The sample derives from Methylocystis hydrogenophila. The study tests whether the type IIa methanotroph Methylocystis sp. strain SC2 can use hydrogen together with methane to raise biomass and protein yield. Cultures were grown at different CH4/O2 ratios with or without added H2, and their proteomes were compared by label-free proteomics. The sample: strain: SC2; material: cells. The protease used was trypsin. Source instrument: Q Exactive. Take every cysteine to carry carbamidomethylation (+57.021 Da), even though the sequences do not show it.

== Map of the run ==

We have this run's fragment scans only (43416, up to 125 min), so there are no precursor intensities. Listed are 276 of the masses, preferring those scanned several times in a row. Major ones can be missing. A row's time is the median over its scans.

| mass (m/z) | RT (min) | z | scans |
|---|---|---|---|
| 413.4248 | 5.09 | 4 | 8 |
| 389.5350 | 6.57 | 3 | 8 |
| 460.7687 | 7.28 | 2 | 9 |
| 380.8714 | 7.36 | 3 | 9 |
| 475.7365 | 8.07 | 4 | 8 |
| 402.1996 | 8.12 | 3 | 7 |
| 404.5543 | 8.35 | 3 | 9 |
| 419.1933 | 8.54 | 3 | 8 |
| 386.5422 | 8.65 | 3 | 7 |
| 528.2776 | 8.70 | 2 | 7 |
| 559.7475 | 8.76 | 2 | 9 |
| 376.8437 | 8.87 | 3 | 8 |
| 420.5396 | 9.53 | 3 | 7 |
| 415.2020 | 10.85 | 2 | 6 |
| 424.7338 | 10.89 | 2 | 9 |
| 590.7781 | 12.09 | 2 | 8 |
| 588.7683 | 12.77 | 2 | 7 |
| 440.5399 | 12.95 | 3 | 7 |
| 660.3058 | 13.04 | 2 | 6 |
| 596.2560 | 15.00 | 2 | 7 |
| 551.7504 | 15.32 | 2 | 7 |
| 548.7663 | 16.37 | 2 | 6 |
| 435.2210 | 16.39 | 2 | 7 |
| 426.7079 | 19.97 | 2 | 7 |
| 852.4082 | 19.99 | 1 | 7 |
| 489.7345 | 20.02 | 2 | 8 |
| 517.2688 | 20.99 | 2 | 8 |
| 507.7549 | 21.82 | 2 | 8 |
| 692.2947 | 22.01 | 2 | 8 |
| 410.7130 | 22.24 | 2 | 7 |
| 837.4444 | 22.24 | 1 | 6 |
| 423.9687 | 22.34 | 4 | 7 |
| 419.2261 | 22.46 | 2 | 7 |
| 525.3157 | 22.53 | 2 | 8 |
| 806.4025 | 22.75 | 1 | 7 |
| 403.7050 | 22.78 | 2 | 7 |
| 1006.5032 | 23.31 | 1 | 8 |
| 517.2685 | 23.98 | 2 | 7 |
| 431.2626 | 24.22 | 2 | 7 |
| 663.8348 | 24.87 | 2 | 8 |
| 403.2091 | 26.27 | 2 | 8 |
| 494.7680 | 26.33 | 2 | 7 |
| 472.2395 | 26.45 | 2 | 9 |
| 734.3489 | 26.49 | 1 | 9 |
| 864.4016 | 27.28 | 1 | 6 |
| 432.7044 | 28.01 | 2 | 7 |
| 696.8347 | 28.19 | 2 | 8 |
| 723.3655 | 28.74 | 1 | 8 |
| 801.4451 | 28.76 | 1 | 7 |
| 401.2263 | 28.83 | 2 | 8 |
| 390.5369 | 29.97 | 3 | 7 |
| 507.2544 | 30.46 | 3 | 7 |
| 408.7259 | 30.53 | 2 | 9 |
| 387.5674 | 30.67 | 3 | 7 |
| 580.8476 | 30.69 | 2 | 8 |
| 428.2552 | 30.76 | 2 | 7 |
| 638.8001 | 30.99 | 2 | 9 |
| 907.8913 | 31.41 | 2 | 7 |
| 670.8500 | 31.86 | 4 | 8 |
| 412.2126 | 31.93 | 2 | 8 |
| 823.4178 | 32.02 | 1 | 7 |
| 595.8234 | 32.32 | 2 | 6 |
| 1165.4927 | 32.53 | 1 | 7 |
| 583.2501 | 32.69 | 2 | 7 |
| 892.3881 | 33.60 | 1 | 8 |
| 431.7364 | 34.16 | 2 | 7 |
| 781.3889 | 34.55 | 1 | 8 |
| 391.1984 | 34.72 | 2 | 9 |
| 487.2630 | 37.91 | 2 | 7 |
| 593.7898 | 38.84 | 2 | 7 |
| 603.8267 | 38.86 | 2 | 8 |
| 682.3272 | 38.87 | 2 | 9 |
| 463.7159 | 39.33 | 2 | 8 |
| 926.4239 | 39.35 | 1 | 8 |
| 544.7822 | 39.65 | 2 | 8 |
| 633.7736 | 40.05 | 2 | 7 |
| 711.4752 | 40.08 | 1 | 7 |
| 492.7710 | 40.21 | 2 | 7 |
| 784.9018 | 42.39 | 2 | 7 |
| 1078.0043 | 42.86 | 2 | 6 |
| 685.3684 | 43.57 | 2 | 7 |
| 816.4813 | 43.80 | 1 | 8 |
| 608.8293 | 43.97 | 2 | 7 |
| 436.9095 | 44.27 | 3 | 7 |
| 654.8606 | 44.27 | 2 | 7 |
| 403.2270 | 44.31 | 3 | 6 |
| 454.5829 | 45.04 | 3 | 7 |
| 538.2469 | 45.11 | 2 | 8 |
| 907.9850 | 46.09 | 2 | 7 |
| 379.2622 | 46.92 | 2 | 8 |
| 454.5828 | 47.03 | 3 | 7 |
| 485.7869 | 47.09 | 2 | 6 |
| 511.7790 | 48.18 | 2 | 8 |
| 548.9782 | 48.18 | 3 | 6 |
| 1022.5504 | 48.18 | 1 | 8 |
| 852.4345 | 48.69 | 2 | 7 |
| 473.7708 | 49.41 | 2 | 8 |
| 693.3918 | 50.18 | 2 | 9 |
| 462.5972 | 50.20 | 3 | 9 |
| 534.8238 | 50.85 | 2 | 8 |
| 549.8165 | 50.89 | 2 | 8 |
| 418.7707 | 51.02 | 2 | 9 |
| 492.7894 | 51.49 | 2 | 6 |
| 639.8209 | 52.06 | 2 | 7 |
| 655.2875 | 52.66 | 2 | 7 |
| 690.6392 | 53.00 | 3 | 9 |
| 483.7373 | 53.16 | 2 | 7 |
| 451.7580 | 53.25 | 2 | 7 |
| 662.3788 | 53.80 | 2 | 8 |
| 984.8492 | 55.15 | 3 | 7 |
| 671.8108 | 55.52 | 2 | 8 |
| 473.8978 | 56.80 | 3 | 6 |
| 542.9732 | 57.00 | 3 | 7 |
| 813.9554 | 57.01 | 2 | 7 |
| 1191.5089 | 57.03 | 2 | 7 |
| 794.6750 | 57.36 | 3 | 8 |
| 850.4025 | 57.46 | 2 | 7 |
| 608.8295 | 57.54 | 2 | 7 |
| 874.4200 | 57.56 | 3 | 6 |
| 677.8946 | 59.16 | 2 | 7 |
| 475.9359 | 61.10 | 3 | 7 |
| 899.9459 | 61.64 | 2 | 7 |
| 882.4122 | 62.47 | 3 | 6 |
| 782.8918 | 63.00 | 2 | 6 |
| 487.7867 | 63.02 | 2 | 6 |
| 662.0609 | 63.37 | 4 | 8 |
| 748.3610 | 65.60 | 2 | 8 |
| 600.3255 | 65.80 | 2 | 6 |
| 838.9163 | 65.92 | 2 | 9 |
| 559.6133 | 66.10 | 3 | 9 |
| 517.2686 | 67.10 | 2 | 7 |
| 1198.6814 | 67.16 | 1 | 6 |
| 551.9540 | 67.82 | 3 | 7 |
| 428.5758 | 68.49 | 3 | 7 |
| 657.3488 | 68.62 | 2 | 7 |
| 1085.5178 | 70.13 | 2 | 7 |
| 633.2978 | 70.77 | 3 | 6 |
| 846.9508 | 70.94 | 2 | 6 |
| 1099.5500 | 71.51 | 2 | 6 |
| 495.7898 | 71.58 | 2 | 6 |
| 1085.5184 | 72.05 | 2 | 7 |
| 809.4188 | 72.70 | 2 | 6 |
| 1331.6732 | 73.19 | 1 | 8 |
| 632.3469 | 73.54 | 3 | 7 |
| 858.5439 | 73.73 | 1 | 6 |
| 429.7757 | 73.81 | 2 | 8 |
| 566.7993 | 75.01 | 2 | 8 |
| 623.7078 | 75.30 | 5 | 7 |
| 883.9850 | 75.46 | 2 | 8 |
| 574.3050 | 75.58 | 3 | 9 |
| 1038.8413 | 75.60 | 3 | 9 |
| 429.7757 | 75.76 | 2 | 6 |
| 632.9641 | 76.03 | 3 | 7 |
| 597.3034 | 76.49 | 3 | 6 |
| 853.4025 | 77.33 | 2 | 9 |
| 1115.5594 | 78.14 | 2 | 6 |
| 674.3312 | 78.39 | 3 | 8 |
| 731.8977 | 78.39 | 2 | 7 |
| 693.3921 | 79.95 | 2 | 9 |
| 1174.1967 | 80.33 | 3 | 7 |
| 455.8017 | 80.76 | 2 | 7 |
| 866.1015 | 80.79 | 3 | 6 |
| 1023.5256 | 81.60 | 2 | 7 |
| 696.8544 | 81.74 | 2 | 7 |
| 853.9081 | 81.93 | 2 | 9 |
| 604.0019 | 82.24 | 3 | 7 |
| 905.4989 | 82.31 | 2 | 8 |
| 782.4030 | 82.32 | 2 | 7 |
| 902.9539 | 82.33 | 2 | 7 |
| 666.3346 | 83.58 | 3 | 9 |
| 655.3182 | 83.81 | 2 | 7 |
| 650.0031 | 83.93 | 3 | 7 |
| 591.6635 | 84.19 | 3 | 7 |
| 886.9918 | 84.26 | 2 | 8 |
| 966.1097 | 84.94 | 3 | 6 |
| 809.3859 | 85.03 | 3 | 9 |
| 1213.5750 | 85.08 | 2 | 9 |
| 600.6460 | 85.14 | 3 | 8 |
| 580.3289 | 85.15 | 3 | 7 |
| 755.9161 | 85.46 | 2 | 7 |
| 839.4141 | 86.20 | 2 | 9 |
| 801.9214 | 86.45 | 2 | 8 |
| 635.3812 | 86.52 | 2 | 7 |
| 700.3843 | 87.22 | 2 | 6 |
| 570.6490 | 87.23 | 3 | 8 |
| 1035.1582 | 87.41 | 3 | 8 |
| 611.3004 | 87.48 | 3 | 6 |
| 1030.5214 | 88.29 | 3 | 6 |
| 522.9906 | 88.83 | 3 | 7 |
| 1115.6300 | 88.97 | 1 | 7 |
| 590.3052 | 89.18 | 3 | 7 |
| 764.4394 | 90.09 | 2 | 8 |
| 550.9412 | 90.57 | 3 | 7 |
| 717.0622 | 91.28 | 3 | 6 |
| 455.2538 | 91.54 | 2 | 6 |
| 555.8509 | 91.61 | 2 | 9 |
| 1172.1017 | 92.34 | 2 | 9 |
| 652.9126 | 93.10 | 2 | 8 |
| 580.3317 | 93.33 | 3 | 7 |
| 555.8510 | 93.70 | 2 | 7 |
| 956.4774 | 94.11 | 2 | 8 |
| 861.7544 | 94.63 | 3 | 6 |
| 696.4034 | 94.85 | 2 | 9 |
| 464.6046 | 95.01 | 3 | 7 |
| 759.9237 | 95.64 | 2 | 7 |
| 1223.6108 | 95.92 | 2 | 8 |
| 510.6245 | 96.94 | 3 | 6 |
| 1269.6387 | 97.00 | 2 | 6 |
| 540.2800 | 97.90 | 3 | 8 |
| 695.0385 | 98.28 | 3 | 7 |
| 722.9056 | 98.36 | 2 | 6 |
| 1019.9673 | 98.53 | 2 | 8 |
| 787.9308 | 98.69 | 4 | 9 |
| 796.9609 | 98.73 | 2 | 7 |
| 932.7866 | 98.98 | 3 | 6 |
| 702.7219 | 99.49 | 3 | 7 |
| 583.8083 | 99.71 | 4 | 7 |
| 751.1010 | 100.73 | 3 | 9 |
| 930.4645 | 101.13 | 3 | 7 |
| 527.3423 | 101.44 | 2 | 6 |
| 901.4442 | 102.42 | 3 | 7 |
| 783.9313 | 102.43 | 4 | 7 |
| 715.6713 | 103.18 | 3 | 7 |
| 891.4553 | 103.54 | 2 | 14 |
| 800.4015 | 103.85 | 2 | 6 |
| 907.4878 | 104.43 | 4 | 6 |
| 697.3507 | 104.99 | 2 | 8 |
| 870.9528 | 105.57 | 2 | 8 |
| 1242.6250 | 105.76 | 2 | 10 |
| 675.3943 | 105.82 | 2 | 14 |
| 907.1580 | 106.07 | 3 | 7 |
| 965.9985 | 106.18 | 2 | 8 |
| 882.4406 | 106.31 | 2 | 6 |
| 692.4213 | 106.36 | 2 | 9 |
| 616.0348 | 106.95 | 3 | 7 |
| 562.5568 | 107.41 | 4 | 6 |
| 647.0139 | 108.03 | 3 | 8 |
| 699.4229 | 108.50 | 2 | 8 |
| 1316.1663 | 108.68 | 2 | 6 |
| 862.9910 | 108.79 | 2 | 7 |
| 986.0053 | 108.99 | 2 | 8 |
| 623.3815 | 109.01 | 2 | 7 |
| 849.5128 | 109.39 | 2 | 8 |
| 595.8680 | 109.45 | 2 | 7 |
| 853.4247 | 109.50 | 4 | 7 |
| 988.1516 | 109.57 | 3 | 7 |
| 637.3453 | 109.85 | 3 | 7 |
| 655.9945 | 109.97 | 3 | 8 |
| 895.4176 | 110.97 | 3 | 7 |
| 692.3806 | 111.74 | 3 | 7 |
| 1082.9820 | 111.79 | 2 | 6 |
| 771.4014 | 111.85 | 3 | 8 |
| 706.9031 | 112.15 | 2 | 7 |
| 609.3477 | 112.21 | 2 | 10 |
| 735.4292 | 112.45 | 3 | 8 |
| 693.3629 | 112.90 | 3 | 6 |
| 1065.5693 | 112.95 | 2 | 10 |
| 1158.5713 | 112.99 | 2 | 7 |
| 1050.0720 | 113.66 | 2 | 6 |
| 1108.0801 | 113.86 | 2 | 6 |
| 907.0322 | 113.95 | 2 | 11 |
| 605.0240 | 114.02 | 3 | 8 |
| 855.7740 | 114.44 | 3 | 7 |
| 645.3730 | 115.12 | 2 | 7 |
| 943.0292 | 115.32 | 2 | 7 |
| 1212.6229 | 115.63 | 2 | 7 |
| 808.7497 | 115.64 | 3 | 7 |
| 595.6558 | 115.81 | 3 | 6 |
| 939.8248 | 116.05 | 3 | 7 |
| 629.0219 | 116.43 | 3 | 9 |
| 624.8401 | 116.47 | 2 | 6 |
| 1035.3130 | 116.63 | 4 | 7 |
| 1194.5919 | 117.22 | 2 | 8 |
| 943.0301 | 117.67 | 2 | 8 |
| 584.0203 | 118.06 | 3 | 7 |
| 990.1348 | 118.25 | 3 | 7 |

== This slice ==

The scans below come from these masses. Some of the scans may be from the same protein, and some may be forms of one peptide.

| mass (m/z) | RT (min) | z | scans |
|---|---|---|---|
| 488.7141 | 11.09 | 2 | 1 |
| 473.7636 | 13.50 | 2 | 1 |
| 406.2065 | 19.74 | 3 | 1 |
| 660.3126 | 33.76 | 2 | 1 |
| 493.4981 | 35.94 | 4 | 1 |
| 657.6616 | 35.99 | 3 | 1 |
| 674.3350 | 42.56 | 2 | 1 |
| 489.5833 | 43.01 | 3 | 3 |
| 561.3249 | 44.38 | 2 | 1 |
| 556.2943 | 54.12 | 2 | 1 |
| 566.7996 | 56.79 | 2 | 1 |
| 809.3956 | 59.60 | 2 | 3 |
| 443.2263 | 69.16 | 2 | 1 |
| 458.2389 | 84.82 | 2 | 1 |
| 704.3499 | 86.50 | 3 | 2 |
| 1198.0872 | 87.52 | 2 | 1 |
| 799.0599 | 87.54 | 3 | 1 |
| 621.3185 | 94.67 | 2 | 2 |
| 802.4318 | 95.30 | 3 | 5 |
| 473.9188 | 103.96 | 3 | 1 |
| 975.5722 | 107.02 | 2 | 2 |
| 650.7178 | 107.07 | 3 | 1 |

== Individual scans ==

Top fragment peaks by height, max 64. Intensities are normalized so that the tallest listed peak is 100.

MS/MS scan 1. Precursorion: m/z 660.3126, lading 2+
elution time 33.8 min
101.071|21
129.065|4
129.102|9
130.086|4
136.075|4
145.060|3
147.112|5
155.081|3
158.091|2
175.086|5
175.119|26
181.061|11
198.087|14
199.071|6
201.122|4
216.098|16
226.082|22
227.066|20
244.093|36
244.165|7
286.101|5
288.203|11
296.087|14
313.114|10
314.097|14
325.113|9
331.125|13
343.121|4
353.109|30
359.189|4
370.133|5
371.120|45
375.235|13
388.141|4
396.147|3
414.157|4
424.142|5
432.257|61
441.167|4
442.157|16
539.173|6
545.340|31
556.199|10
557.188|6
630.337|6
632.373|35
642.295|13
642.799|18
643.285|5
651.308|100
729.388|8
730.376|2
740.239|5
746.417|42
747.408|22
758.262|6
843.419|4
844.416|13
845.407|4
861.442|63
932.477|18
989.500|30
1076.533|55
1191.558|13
Candidates, best first:
1. QDSGADNSLGSIR (prob. 99%)
Source protein: L,D-transpeptidase family protein (F7D13_03950, A0ABX6EEJ6, Methylocystis rosea)
Peak identities:
175.119	y1
288.203	y2
375.235	y3
432.257	y4
545.340	y5
632.373	y6
746.417	y7
861.442	y8
932.477	y9
989.500	y10
1076.533	y11
1191.558	y12
244.093	b2
331.125	b3
158.091	y1-NH3
729.388	y7-NH3
844.416	y8-NH3
226.082	b2-H2O
227.066	b2-NH3
313.114	b3-H2O
314.097	b3-NH3
370.133	b4-H2O
371.120	b4-NH3
442.157	b5-NH3
556.199	b6-H2O
557.188	b6-NH3
758.262	b8-NH3
101.071	a1
216.098	a2
651.308	precursor-H2O^2+
129.065	int(GA)
145.060	int(SG)
201.122	int(SL)

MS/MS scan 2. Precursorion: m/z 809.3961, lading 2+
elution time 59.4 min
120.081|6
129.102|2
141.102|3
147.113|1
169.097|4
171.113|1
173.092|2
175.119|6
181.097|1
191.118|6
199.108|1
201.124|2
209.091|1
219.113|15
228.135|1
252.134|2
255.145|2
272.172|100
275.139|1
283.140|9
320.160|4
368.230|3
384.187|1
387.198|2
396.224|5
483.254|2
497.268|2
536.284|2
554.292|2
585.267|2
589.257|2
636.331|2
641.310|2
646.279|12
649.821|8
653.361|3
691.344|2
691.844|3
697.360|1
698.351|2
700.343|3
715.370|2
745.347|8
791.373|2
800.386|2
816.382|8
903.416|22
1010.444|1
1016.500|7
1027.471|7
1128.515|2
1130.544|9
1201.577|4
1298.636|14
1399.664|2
Candidates, best first: none found

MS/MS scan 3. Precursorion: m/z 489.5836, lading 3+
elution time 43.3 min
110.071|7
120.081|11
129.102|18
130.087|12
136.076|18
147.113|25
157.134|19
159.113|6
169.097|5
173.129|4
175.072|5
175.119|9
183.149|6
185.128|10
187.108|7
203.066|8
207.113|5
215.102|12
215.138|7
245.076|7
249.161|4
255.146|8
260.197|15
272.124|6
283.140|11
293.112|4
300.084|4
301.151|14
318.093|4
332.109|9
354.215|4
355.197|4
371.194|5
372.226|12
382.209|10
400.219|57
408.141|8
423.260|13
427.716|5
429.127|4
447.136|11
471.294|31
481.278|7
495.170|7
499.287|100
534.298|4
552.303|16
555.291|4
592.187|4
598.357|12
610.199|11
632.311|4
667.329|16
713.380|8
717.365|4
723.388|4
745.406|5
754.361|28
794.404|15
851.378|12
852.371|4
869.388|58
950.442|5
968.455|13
Candidates, best first: unidentified

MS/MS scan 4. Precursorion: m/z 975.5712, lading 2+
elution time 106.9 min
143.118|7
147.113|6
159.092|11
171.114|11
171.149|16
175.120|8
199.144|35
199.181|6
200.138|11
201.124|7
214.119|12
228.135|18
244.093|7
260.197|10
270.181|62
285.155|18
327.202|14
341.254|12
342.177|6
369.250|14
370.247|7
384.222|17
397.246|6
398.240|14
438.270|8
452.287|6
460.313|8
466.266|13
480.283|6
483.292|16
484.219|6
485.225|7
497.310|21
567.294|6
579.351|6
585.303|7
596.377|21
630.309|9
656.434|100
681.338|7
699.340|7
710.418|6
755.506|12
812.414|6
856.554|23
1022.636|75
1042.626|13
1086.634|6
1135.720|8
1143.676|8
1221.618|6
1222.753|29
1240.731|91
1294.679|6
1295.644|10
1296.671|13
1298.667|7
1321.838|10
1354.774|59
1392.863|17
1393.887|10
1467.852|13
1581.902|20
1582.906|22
Candidates, best first:
1. VVAVNINPTWTVPVSIIK (prob. 99%)
Source protein: L,D-transpeptidase family protein (F7D13_03950, A0ABX6EEJ6, Methylocystis rosea)
Peak identities:
147.113	y1
260.197	y2
460.313	y4
656.434	y6
755.506	y7
856.554	y8
1042.626	y9
1143.676	y10
1240.731	y11
1354.774	y12
1467.852	y13
1581.902	y14
199.144	b2
270.181	b3
369.250	b4
483.292	b5
596.377	b6
710.418	b7
466.266	b5-NH3
579.351	b6-NH3
171.149	a2
341.254	a4
143.118	int(VA-CO)
171.114	int(VA)
200.138	int(NI-CO)
201.124	int(TV)
214.119	int(VN)
228.135	int(NI)
285.155	int(AVN)
327.202	int(VNI)
342.177	int(NIN)
384.222	int(VAVN)
397.246	int(TVPV)
398.240	int(AVNI)
585.303	int(PTWTV)
159.092	imm(W)
1582.906	y14 isotope
Looks chimeric with: SSDIGVAVSIPGGLVTPIIR, charge 2, m/z 976.06; its peaks: y1 175.120, b7 630.309, y10 1022.636, y11 1135.720, y12 1222.753, y14 1392.863

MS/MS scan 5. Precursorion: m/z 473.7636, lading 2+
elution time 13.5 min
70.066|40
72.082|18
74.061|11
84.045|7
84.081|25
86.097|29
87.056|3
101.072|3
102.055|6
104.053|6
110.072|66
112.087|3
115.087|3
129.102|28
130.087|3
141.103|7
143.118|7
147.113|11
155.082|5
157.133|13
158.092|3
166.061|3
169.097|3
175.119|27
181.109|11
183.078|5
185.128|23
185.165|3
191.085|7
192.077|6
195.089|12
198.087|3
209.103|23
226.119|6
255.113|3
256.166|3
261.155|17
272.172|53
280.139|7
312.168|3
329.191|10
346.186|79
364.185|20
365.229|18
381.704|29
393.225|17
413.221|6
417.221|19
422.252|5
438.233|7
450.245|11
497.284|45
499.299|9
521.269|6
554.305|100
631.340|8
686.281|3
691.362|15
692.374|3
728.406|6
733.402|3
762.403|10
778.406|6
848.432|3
Candidates, best first:
1. LAAHGPAPGR (prob. 99%)
Source protein: DNA polymerase III subunit alpha (EHO51_06960, A0A3G8M3F7, Methylocystis rosea)
Peak identities:
175.119	y1
329.191	y3
497.284	y5
554.305	y6
691.362	y7
346.186	y7^2+
762.403	y8
381.704	y8^2+
417.221	y9^2+
185.128	b2
256.166	b3
393.225	b4
450.245	b5
158.092	y1-NH3
312.168	y3-NH3
157.133	a2
365.229	a4
422.252	a5
141.103	int(PA-CO)
155.082	int(GP)
169.097	int(PA)
181.109	int(AH-CO)
195.089	int(HG)
209.103	int(AH)
226.119	int(GPA)
280.139	int(AAH)
70.066	imm(P)
86.097	imm(L/I)
110.072	imm(H)
112.087	imm(R-NH3)

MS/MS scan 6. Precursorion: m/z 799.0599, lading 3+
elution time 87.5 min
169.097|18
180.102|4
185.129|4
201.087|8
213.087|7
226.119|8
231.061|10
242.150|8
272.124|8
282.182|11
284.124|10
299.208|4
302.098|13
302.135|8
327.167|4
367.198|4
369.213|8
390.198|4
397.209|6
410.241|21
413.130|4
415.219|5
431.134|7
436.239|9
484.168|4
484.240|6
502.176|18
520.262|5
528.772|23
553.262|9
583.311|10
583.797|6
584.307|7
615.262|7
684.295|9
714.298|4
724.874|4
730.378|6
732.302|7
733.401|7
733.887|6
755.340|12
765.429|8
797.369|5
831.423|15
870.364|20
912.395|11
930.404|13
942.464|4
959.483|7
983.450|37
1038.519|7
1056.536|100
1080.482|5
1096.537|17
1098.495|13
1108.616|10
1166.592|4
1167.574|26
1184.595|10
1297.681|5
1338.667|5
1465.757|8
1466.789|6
Candidates, best first:
1. ETALSDDPTPALQPQTFFTTSK (prob. 99%)
Source protein: L,D-transpeptidase family protein (F7D13_03950, A0ABX6EEJ6, Methylocystis rosea)
Peak identities:
436.239	y4
583.311	y5
730.378	y6
831.423	y7
959.483	y8
1056.536	y9
528.772	y9^2+
1184.595	y10
1297.681	y11
1465.757	y13
302.135	b3
415.219	b4
732.302	b7
930.404	b9
1098.495	b11
942.464	y8-NH3
1038.519	y9-H2O
520.262	y9-NH3^2+
1166.592	y10-H2O
1167.574	y10-NH3
583.797	y10-H2O^2+
724.874	y13-NH3^2+
213.087	b2-H2O
284.124	b3-H2O
397.209	b4-H2O
484.240	b5-H2O
714.298	b7-H2O
912.395	b9-H2O
1080.482	b11-H2O
169.097	int(PA)
185.129	int(AL)
226.119	int(QP)
231.061	int(DD)
242.150	int(LQ)
282.182	int(PAL)
327.167	int(PQT)
367.198	int(PTPA)
410.241	int(PALQ)

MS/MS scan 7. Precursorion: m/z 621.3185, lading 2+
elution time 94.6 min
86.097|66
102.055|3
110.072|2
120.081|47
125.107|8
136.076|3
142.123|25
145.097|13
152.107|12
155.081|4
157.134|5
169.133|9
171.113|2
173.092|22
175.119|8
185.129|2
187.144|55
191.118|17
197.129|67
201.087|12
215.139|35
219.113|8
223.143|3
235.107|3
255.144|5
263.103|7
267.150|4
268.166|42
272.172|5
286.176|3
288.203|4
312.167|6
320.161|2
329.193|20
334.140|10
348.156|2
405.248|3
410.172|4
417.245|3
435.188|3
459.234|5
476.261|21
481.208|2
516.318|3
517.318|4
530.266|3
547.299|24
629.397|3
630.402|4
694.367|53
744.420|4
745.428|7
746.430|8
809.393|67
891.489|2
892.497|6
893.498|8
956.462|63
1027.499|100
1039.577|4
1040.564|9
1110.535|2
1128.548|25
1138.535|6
Candidates, best first:
1. LTAFDFAFGPR (prob. 99%)
Source protein: L,D-transpeptidase family protein (F7D13_03950, A0ABX6EEJ6, Methylocystis rosea)
Peak identities:
175.119	y1
272.172	y2
329.193	y3
476.261	y4
547.299	y5
694.367	y6
809.393	y7
956.462	y8
1027.499	y9
1128.548	y10
215.139	b2
286.176	b3
255.144	y2-NH3
312.167	y3-NH3
459.234	y4-NH3
1110.535	y10-H2O
197.129	b2-H2O
268.166	b3-H2O
530.266	b5-H2O
187.144	a2
145.097	int(TA-CO)
155.081	int(GP)
173.092	int(TA)
191.118	int(AF-CO)
219.113	int(AF)
235.107	int(FD-CO)
263.103	int(FD)
320.161	int(TAF)
334.140	int(AFD)
410.172	int(FDF)
435.188	int(TAFD)
481.208	int(AFDF)
86.097	imm(L/I)
120.081	imm(F)

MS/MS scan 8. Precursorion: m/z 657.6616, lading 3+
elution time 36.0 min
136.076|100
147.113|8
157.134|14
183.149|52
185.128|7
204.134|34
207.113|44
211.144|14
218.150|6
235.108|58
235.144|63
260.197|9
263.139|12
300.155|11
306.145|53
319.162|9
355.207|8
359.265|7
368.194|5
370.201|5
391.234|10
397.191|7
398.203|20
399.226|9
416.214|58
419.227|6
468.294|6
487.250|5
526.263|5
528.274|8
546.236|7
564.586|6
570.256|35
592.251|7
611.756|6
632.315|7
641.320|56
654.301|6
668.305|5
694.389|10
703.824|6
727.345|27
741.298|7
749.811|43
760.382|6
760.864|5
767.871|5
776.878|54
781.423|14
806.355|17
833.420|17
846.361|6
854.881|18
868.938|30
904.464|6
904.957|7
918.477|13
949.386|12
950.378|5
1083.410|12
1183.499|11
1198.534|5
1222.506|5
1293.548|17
Candidates, best first:
1. YAAIVGDPEHHSPELHAK (prob. 99%)
Source protein: L,D-transpeptidase family protein (F7D13_03950, A0ABX6EEJ6, Methylocystis rosea)
Peak identities:
147.113	y1
218.150	y2
355.207	y3
468.294	y4
694.389	y6
781.423	y7
918.477	y8
528.274	y9^2+
641.320	y11^2+
727.345	y13^2+
776.878	y14^2+
833.420	y15^2+
868.938	y16^2+
904.464	y17^2+
235.108	b2
306.145	b3
419.227	b4
632.315	y11-H2O^2+
767.871	y14-H2O^2+
207.113	a2
391.234	a4
157.134	int(AI-CO)
185.128	int(AI)
136.076	imm(Y)
Looks chimeric with: YVPISNNPHGCNMAPDGK, charge 3, m/z 657.63; its peaks: y2 204.134, b2 263.139, y3 319.162, y4 416.214, y5 487.250, y9 949.386, y11 1183.499

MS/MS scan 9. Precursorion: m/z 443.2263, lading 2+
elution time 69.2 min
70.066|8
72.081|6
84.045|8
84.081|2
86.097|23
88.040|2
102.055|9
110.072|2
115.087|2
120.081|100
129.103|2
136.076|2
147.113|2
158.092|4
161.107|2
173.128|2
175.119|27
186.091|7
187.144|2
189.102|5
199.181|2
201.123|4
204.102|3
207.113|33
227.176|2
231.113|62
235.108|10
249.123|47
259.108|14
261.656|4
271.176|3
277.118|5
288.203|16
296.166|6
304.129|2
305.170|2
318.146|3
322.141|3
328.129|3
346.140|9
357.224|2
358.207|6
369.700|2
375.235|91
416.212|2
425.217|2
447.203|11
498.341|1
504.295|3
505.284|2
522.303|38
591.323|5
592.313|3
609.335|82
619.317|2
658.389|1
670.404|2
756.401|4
Candidates, best first:
1. EFSFSLR (prob. 99%)
Source protein: thioredoxin-dependent peroxiredoxin (F7D13_13020, A0ABX6EJC1, Methylocystis rosea)
Peak identities:
175.119	y1
288.203	y2
375.235	y3
522.303	y4
261.656	y4^2+
609.335	y5
305.170	y5^2+
756.401	y6
277.118	b2
158.092	y1-NH3
271.176	y2-NH3
357.224	y3-H2O
358.207	y3-NH3
504.295	y4-H2O
591.323	y5-H2O
592.313	y5-NH3
296.166	y5-H2O^2+
369.700	y6-H2O^2+
259.108	b2-H2O
346.140	b3-H2O
102.055	a1
249.123	a2
173.128	int(SL-CO)
201.123	int(SL)
207.113	int(FS-CO)
235.108	int(FS)
304.129	int(SFS-H2O)
322.141	int(SFS)
84.045	imm(E-H2O)
86.097	imm(L/I)
120.081	imm(F)

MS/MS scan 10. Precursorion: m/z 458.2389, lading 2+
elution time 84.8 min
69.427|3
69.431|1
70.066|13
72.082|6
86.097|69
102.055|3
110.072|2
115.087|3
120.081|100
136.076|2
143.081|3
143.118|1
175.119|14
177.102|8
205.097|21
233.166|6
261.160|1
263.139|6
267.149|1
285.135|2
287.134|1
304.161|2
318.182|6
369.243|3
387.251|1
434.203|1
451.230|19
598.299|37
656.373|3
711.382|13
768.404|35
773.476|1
Candidates, best first:
1. FGLFFER (prob. 99%)
Source protein: DNA polymerase III subunit alpha (EHO51_06960, A0A3G8M3F7, Methylocystis rosea)
Peak identities:
175.119	y1
304.161	y2
451.230	y3
598.299	y4
711.382	y5
768.404	y6
205.097	b2
318.182	b3
287.134	y2-NH3
434.203	y3-NH3
177.102	a2
233.166	int(LF-CO)
261.160	int(LF)
86.097	imm(L/I)
102.055	imm(E)
120.081	imm(F)

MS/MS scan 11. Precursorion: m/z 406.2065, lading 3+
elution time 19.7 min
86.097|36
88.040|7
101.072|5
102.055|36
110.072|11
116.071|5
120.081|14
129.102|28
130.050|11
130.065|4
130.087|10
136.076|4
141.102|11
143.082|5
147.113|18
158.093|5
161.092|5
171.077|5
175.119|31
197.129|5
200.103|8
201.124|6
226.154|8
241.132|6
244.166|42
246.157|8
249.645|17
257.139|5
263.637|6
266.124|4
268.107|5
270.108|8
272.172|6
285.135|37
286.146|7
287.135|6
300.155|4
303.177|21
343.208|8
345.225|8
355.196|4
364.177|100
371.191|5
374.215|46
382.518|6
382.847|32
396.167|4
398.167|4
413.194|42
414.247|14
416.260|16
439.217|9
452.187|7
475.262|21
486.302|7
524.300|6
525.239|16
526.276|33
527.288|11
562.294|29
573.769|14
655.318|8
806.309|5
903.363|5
Candidates, best first:
1. FHQLESTAQR (prob. 99%)
Source protein: L,D-transpeptidase family protein (F7D13_03950, A0ABX6EEJ6, Methylocystis rosea)
Peak identities:
175.119	y1
303.177	y2
374.215	y3
475.262	y4
562.294	y5
285.135	b2
413.194	b3
526.276	b4
655.318	b5
158.093	y1-NH3
396.167	b3-NH3
257.139	a2
371.191	int(QLE)
86.097	imm(L/I)
101.072	imm(Q)
102.055	imm(E)
110.072	imm(H)
120.081	imm(F)

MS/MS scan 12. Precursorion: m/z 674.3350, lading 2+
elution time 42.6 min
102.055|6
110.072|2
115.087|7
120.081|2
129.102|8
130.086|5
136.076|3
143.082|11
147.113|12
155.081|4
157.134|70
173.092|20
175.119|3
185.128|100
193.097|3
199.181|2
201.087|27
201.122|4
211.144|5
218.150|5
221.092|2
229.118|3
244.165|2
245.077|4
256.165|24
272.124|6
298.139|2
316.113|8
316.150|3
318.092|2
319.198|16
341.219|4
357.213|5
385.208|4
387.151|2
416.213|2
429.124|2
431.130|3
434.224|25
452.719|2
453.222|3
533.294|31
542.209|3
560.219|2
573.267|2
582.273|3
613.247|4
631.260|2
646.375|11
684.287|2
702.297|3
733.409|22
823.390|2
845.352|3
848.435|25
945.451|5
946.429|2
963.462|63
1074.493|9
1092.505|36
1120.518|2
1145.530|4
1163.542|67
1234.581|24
Candidates, best first:
1. LAAEDDSLVDTAK (prob. 99%)
Source protein: L,D-transpeptidase family protein (F7D13_03950, A0ABX6EEJ6, Methylocystis rosea)
Peak identities:
147.113	y1
218.150	y2
319.198	y3
434.224	y4
533.294	y5
646.375	y6
733.409	y7
848.435	y8
963.462	y9
1092.505	y10
1163.542	y11
582.273	y11^2+
1234.581	y12
185.128	b2
256.165	b3
385.208	b4
702.297	b7
129.102	y1-H2O
130.086	y1-NH3
201.122	y2-NH3
416.213	y4-H2O
945.451	y9-H2O
946.429	y9-NH3
1074.493	y10-H2O
1145.530	y11-H2O
573.267	y11-H2O^2+
684.287	b7-H2O
157.134	a2
357.213	a4
115.087	int(AA-CO)
143.082	int(AA)
155.081	int(TA-H2O)
173.092	int(TA)
201.087	int(AE)
245.077	int(ED)
272.124	int(AAE)
298.139	int(DSL-H2O)
316.113	int(AED)
316.150	int(DSL)
318.092	int(DDS)
387.151	int(AAED)
102.055	imm(E)

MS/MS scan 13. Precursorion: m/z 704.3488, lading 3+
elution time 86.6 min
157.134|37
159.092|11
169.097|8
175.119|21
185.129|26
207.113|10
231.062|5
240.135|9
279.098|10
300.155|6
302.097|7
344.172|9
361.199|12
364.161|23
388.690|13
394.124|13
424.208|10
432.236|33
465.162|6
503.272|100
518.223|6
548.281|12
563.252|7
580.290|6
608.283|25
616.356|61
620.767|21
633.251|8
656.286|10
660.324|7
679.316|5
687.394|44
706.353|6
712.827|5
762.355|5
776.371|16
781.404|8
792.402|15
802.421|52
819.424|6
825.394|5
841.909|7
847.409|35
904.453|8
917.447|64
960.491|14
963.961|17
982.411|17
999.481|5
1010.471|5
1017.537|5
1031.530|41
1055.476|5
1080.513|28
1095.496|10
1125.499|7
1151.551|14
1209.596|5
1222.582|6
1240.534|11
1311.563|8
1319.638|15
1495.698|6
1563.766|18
Candidates, best first:
1. LAPEHPFPAAYDDALAAWR (prob. 99%)
Source protein: Alpha/beta hydrolase (F7D13_14565, A0ABX6EMM1, Methylocystis rosea)
Peak identities:
175.119	y1
361.199	y2
432.236	y3
503.272	y4
616.356	y5
687.394	y6
802.421	y7
917.447	y8
1080.513	y9
1151.551	y10
1222.582	y11
1319.638	y12
660.324	y12^2+
1563.766	y14
963.961	y17^2+
999.481	y18^2+
185.129	b2
548.281	b5
792.402	b7
960.491	b9
1031.530	b10
712.827	b13^2+
1495.698	b14
344.172	y2-NH3
841.909	y15-H2O^2+
157.134	a2
169.097	int(AP)
231.062	int(DD)
240.135	int(PAA)
279.098	int(YD)
300.155	int(DAL)
302.097	int(DDA)
364.161	int(PEH)
394.124	int(YDD)
465.162	int(AYDD)
518.223	int(PAAYD)
608.283	int(PEHPF)
633.251	int(PAAYDD)
159.092	imm(W)

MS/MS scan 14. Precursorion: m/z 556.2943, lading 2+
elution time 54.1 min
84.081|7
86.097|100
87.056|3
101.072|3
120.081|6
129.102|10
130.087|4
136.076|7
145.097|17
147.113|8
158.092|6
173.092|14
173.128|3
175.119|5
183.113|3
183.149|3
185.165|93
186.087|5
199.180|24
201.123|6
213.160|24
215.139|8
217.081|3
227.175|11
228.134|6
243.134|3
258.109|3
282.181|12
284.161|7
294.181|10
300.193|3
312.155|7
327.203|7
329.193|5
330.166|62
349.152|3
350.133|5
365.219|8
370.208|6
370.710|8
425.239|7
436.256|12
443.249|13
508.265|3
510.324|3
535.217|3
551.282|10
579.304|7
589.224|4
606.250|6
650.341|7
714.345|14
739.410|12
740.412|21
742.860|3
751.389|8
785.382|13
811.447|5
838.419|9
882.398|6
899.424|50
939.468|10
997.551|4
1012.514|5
Candidates, best first:
1. VINAYDAAFK (prob. 99%)
Source protein: thioredoxin-dependent peroxiredoxin (F7D13_13020, A0ABX6EJC1, Methylocystis rosea)
Peak identities:
147.113	y1
294.181	y2
365.219	y3
436.256	y4
551.282	y5
714.345	y6
785.382	y7
899.424	y8
1012.514	y9
213.160	b2
327.203	b3
129.102	y1-H2O
130.087	y1-NH3
882.398	y8-NH3
185.165	a2
158.092	int(NA-CO)
186.087	int(NA)
228.134	int(IN)
258.109	int(DAA)
349.152	int(NAY)
350.133	int(AYD)
84.081	imm(K-NH3)
86.097	imm(L/I)
87.056	imm(N)
120.081	imm(F)
136.076	imm(Y)

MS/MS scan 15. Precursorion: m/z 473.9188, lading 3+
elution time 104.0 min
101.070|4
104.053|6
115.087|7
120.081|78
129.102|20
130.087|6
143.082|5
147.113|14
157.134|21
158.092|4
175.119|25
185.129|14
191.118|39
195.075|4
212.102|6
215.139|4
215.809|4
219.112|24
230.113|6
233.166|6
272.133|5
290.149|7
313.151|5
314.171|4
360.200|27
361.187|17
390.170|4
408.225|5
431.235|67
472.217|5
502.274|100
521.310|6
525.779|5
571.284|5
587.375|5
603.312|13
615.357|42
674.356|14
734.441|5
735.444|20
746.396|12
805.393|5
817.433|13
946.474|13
Candidates, best first:
1. AFAAIEAMLAAANR (prob. 99%)
Source protein: DNA polymerase III subunit alpha (EHO51_06960, A0A3G8M3F7, Methylocystis rosea)
Peak identities:
175.119	y1
360.200	y3
431.235	y4
502.274	y5
615.357	y6
746.396	y7
817.433	y8
946.474	y9
219.112	b2
290.149	b3
361.187	b4
603.312	b6
674.356	b7
805.393	b8
158.092	y1-NH3
272.133	y2-NH3
191.118	a2
115.087	int(AA-CO)
143.082	int(AA)
157.134	int(AI-CO)
185.129	int(AI)
314.171	int(AIE)
104.053	imm(M)
120.081	imm(F)

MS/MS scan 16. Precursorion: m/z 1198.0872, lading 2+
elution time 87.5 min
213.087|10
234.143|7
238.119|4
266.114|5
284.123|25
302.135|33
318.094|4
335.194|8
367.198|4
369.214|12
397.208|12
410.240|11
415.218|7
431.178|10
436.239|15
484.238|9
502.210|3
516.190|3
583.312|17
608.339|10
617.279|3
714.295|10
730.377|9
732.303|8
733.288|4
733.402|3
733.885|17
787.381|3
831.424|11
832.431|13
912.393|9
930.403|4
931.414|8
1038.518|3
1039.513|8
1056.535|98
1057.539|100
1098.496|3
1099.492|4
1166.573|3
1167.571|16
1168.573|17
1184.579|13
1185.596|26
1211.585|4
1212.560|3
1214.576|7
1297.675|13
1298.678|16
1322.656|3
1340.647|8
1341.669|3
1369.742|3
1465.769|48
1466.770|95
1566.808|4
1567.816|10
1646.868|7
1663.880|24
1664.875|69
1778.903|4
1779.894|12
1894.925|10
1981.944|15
Same neutral mass as scan 6, at another charge and at about the same time. The peaks in common include that scan's y4, y5, y6, y7, y9, y10, y11 and y13.
Candidates, best first:
1. ETALSDDPTPALQPQTFFTTSK (prob. 99%)
Source protein: L,D-transpeptidase family protein (F7D13_03950, A0ABX6EEJ6, Methylocystis rosea)
Peak identities:
234.143	y2
335.194	y3
436.239	y4
583.312	y5
730.377	y6
831.424	y7
1056.535	y9
1184.579	y10
1297.675	y11
1465.769	y13
1566.808	y14
1663.880	y15
832.431	y15^2+
1778.903	y16
302.135	b3
415.218	b4
617.279	b6
732.303	b7
930.403	b9
1098.496	b11
1211.585	b12
1038.518	y9-H2O
1039.513	y9-NH3
1166.573	y10-H2O
1167.571	y10-NH3
1646.868	y15-NH3
213.087	b2-H2O
284.123	b3-H2O
397.208	b4-H2O
484.238	b5-H2O
714.295	b7-H2O
912.393	b9-H2O
318.094	int(SDD)
367.198	int(PTPA)
410.240	int(PALQ)
431.178	int(LSDD)
608.339	int(PTPALQ)
1057.539	y9 isotope
1168.573	y10-NH3 isotope
1298.678	y11 isotope

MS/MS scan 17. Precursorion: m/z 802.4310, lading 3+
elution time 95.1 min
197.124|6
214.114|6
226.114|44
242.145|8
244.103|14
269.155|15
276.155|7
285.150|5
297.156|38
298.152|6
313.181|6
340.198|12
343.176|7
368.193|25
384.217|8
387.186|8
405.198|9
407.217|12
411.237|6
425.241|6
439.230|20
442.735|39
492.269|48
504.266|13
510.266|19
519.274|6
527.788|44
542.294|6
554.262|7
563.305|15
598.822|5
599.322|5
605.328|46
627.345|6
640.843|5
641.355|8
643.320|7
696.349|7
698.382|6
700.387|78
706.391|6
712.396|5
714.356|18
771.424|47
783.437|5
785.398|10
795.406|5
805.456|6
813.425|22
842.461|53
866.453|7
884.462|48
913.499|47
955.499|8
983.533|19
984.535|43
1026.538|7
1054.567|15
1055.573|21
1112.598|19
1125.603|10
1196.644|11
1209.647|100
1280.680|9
Candidates, best first: no peptide assigned

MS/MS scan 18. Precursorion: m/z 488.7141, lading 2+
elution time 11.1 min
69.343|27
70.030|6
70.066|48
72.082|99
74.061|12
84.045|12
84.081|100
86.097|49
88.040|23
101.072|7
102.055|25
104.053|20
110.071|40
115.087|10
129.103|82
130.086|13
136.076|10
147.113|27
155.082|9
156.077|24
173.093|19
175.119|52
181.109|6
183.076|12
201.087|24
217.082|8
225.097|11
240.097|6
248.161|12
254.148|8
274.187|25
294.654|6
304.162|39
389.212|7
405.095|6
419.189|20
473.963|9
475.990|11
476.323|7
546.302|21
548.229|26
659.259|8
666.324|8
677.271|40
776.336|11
Candidates, best first:
1. EAVEEDER (prob. 99%)
Source protein: DNA polymerase III subunit alpha (EHO51_06960, A0A3G8M3F7, Methylocystis rosea)
Peak identities:
175.119	y1
304.162	y2
419.189	y3
548.229	y4
677.271	y5
776.336	y6
201.087	b2
659.259	y5-H2O
183.076	b2-H2O
102.055	a1
173.093	a2
72.082	imm(V)
84.045	imm(E-H2O)
88.040	imm(D)

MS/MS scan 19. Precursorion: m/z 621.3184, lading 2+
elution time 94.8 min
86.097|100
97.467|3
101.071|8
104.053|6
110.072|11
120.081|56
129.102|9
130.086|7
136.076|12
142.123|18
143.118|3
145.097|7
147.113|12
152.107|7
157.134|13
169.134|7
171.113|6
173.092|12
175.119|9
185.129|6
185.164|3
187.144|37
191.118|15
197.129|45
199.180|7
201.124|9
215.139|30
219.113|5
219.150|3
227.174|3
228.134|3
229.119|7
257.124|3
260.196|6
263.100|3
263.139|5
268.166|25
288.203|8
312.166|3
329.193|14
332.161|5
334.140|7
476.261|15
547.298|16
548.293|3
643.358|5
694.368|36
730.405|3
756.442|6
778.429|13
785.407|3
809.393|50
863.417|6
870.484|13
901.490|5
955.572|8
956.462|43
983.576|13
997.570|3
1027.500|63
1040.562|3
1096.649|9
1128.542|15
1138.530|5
Same precursor as scan 7 and at about the same time. Shared peaks include scan 7's y3, y4, y5, y6, y7, y8, y9 and y10.
Candidates, best first:
1. LTAFDFAFGPR (prob. 99%)
Source protein: L,D-transpeptidase family protein (F7D13_03950, A0ABX6EEJ6, Methylocystis rosea)
Peak identities:
175.119	y1
329.193	y3
476.261	y4
547.298	y5
694.368	y6
809.393	y7
956.462	y8
1027.500	y9
1128.542	y10
215.139	b2
312.166	y3-NH3
197.129	b2-H2O
268.166	b3-H2O
187.144	a2
145.097	int(TA-CO)
173.092	int(TA)
191.118	int(AF-CO)
219.113	int(AF)
263.100	int(FD)
334.140	int(AFD)
86.097	imm(L/I)
120.081	imm(F)

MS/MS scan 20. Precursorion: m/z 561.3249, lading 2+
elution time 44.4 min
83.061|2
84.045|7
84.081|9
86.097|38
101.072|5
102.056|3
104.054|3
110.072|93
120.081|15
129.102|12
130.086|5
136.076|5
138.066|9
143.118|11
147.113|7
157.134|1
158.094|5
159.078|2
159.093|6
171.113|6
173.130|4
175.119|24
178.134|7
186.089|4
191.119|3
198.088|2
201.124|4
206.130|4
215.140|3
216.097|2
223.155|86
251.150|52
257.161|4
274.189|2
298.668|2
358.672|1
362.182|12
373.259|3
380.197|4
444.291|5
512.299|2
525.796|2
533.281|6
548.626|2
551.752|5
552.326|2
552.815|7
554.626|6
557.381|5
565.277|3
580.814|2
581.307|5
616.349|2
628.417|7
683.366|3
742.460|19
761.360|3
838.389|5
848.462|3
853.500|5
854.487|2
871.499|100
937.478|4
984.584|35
Candidates, best first:
1. HIENALAVVR (prob. 99%)
Source protein: thioredoxin-dependent peroxiredoxin (F7D13_13020, A0ABX6EJC1, Methylocystis rosea)
Peak identities:
175.119	y1
274.189	y2
373.259	y3
444.291	y4
557.381	y5
628.417	y6
742.460	y7
871.499	y8
984.584	y9
251.150	b2
380.197	b3
565.277	b5
848.462	b8
158.094	y1-NH3
257.161	y2-NH3
853.500	y8-H2O
854.487	y8-NH3
362.182	b3-H2O
223.155	a2
552.326	precursor-H2O^2+
552.815	precursor-NH3^2+
143.118	int(AV-CO)
171.113	int(AV)
186.089	int(NA)
84.045	imm(E-H2O)
86.097	imm(L/I)
102.056	imm(E)
110.072	imm(H)

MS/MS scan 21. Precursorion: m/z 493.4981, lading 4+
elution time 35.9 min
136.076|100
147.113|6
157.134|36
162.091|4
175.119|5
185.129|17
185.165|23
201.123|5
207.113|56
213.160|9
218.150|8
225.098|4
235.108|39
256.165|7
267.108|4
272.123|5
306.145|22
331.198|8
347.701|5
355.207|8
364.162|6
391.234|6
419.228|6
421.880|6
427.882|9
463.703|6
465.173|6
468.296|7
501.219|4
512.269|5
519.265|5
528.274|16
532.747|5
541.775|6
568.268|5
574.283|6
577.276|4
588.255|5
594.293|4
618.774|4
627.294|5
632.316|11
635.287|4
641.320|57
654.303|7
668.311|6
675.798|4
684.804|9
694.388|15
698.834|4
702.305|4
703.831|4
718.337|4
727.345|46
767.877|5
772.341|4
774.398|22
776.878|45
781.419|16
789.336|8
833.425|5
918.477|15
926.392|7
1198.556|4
The same neutral mass as scan 8, in a different charge state and at about the same time. Shared peaks include scan 8's y6, y7, y8, y9^2+, y11^2+, y13^2+, y14^2+ and y15^2+.
Candidates, best first:
1. YAAIVGDPEHHSPELHAK (prob. 99%)
Source protein: L,D-transpeptidase family protein (F7D13_03950, A0ABX6EEJ6, Methylocystis rosea)
Peak identities:
147.113	y1
218.150	y2
355.207	y3
468.296	y4
694.388	y6
347.701	y6^2+
781.419	y7
918.477	y8
528.274	y9^2+
641.320	y11^2+
427.882	y11^3+
698.834	y12^2+
727.345	y13^2+
776.878	y14^2+
833.425	y15^2+
235.108	b2
306.145	b3
419.228	b4
201.123	y2-NH3
519.265	y9-H2O^2+
632.316	y11-H2O^2+
718.337	y13-H2O^2+
767.877	y14-H2O^2+
207.113	a2
391.234	a4
157.134	int(AI-CO)
185.129	int(AI)
185.165	int(IV-CO)
213.160	int(IV)
225.098	int(HS)
256.165	int(AAI)
267.108	int(EH)
272.123	int(VGD)
364.162	int(PEH)
501.219	int(PEHH)
588.255	int(PEHHS)
136.076	imm(Y)

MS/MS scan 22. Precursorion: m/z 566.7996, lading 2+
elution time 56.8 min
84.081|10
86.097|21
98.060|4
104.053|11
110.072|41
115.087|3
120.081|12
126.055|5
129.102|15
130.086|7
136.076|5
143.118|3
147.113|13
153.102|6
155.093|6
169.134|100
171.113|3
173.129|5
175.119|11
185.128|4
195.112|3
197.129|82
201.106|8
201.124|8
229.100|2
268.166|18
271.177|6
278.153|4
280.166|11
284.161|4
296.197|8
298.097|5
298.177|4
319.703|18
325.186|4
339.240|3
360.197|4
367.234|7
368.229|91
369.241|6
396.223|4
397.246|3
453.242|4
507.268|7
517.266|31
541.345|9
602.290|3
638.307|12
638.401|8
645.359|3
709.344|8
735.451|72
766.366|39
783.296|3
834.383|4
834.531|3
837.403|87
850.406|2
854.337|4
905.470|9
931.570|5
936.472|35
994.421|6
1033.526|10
Candidates, best first:
1. VPVAGAMFANR (prob. 99%)
Source protein: thioredoxin-dependent peroxiredoxin (F7D13_13020, A0ABX6EJC1, Methylocystis rosea)
Peak identities:
175.119	y1
360.197	y3
507.268	y4
638.307	y5
709.344	y6
766.366	y7
837.403	y8
936.472	y9
1033.526	y10
517.266	y10^2+
197.129	b2
296.197	b3
367.234	b4
169.134	a2
339.240	a4
143.118	int(VA-CO)
171.113	int(VA)
268.166	int(PVA)
325.186	int(PVAG)
396.223	int(PVAGA)
104.053	imm(M)
120.081	imm(F)

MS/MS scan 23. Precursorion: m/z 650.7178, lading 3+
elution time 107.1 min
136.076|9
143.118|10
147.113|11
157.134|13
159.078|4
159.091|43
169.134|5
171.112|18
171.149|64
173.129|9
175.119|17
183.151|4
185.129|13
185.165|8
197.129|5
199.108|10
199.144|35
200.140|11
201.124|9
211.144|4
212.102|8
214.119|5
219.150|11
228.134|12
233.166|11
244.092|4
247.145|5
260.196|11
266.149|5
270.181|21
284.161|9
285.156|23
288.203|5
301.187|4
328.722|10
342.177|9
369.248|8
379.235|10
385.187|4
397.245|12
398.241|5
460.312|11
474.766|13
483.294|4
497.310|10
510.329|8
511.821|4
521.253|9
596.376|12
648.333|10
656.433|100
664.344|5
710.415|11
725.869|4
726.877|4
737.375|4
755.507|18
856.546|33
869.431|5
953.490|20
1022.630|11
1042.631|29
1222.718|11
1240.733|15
The same neutral mass as scan 4, in a different charge state and at about the same time. The peaks in common include scan 4's y1, y2, y4, y6, y7, y8, y9 and y11.
Candidates, best first:
1. VVAVNINPTWTVPVSIIK (prob. 99%)
Source protein: L,D-transpeptidase family protein (F7D13_03950, A0ABX6EEJ6, Methylocystis rosea)
Peak identities:
147.113	y1
260.196	y2
460.312	y4
656.433	y6
328.722	y6^2+
755.507	y7
856.546	y8
1042.631	y9
1240.733	y11
199.144	b2
270.181	b3
369.248	b4
483.294	b5
596.376	b6
710.415	b7
1222.718	y11-H2O
171.149	a2
143.118	int(VA-CO)
169.134	int(VP-CO)
171.112	int(VA)
173.129	int(TV-CO)
197.129	int(VP)
199.108	int(PT)
200.140	int(NI-CO)
201.124	int(TV)
212.102	int(NP)
214.119	int(VN)
228.134	int(NI)
266.149	int(PVS-H2O)
284.161	int(PVS)
285.156	int(AVN)
342.177	int(NIN)
385.187	int(PTW)
397.245	int(TVPV)
398.241	int(AVNI)
510.329	int(PVSII)
159.091	imm(W)

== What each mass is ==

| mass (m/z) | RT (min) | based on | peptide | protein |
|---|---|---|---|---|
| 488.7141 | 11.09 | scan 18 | EAVEEDER | DNA polymerase III subunit alpha (A0A3G8M3F7) |
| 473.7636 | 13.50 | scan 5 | LAAHGPAPGR | DNA polymerase III subunit alpha (A0A3G8M3F7) |
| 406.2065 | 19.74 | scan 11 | FHQLESTAQR | L,D-transpeptidase family protein (A0ABX6EEJ6) |
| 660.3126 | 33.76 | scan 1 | QDSGADNSLGSIR | L,D-transpeptidase family protein (A0ABX6EEJ6) |
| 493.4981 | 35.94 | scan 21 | YAAIVGDPEHHSPELHAK | L,D-transpeptidase family protein (A0ABX6EEJ6) |
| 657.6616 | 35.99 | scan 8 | YAAIVGDPEHHSPELHAK | L,D-transpeptidase family protein (A0ABX6EEJ6) |
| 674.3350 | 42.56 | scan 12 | LAAEDDSLVDTAK | L,D-transpeptidase family protein (A0ABX6EEJ6) |
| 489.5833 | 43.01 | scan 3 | unassigned | - |
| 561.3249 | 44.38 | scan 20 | HIENALAVVR | thioredoxin-dependent peroxiredoxin (A0ABX6EJC1) |
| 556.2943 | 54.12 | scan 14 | VINAYDAAFK | thioredoxin-dependent peroxiredoxin (A0ABX6EJC1) |
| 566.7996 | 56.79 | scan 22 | VPVAGAMFANR | thioredoxin-dependent peroxiredoxin (A0ABX6EJC1) |
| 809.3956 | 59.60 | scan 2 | unassigned | - |
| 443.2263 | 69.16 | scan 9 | EFSFSLR | thioredoxin-dependent peroxiredoxin (A0ABX6EJC1) |
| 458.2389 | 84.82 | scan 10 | FGLFFER | DNA polymerase III subunit alpha (A0A3G8M3F7) |
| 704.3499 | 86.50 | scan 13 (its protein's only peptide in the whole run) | LAPEHPFPAAYDDALAAWR | Alpha/beta hydrolase (A0ABX6EMM1) (rests on one peptide) |
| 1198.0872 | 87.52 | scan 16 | ETALSDDPTPALQPQTFFTTSK | L,D-transpeptidase family protein (A0ABX6EEJ6) |
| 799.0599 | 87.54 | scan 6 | ETALSDDPTPALQPQTFFTTSK | L,D-transpeptidase family protein (A0ABX6EEJ6) |
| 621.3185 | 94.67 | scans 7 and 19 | LTAFDFAFGPR | L,D-transpeptidase family protein (A0ABX6EEJ6) |
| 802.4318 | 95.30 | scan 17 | unassigned | - |
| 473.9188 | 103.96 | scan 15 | AFAAIEAMLAAANR | DNA polymerase III subunit alpha (A0A3G8M3F7) |
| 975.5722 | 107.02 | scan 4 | VVAVNINPTWTVPVSIIK | L,D-transpeptidase family protein (A0ABX6EEJ6) |
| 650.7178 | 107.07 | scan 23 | VVAVNINPTWTVPVSIIK | L,D-transpeptidase family protein (A0ABX6EEJ6) |

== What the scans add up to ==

- Scans 1, 4, 6, 7, 8, 11, 12, 16, 19, 21 and 23: 7 peptides of L,D-transpeptidase family protein (F7D13_03950, A0ABX6EEJ6, Methylocystis rosea). These scans cover residues 106-127, 164-176, 218-238, 261-296 and 344-356 of its 467 residues.
- Scans 5, 10, 15 and 18: 4 peptides of DNA polymerase III subunit alpha (EHO51_06960, A0A3G8M3F7, Methylocystis rosea). These scans cover residues 320-329, 397-403, 498-505 and 904-917 of its 1153 residues.
- Scans 9, 14, 20 and 22: 4 peptides of thioredoxin-dependent peroxiredoxin (F7D13_13020, A0ABX6EJC1, Methylocystis rosea). These scans cover residues 40-46, 121-141 and 164-173 of its 181 residues.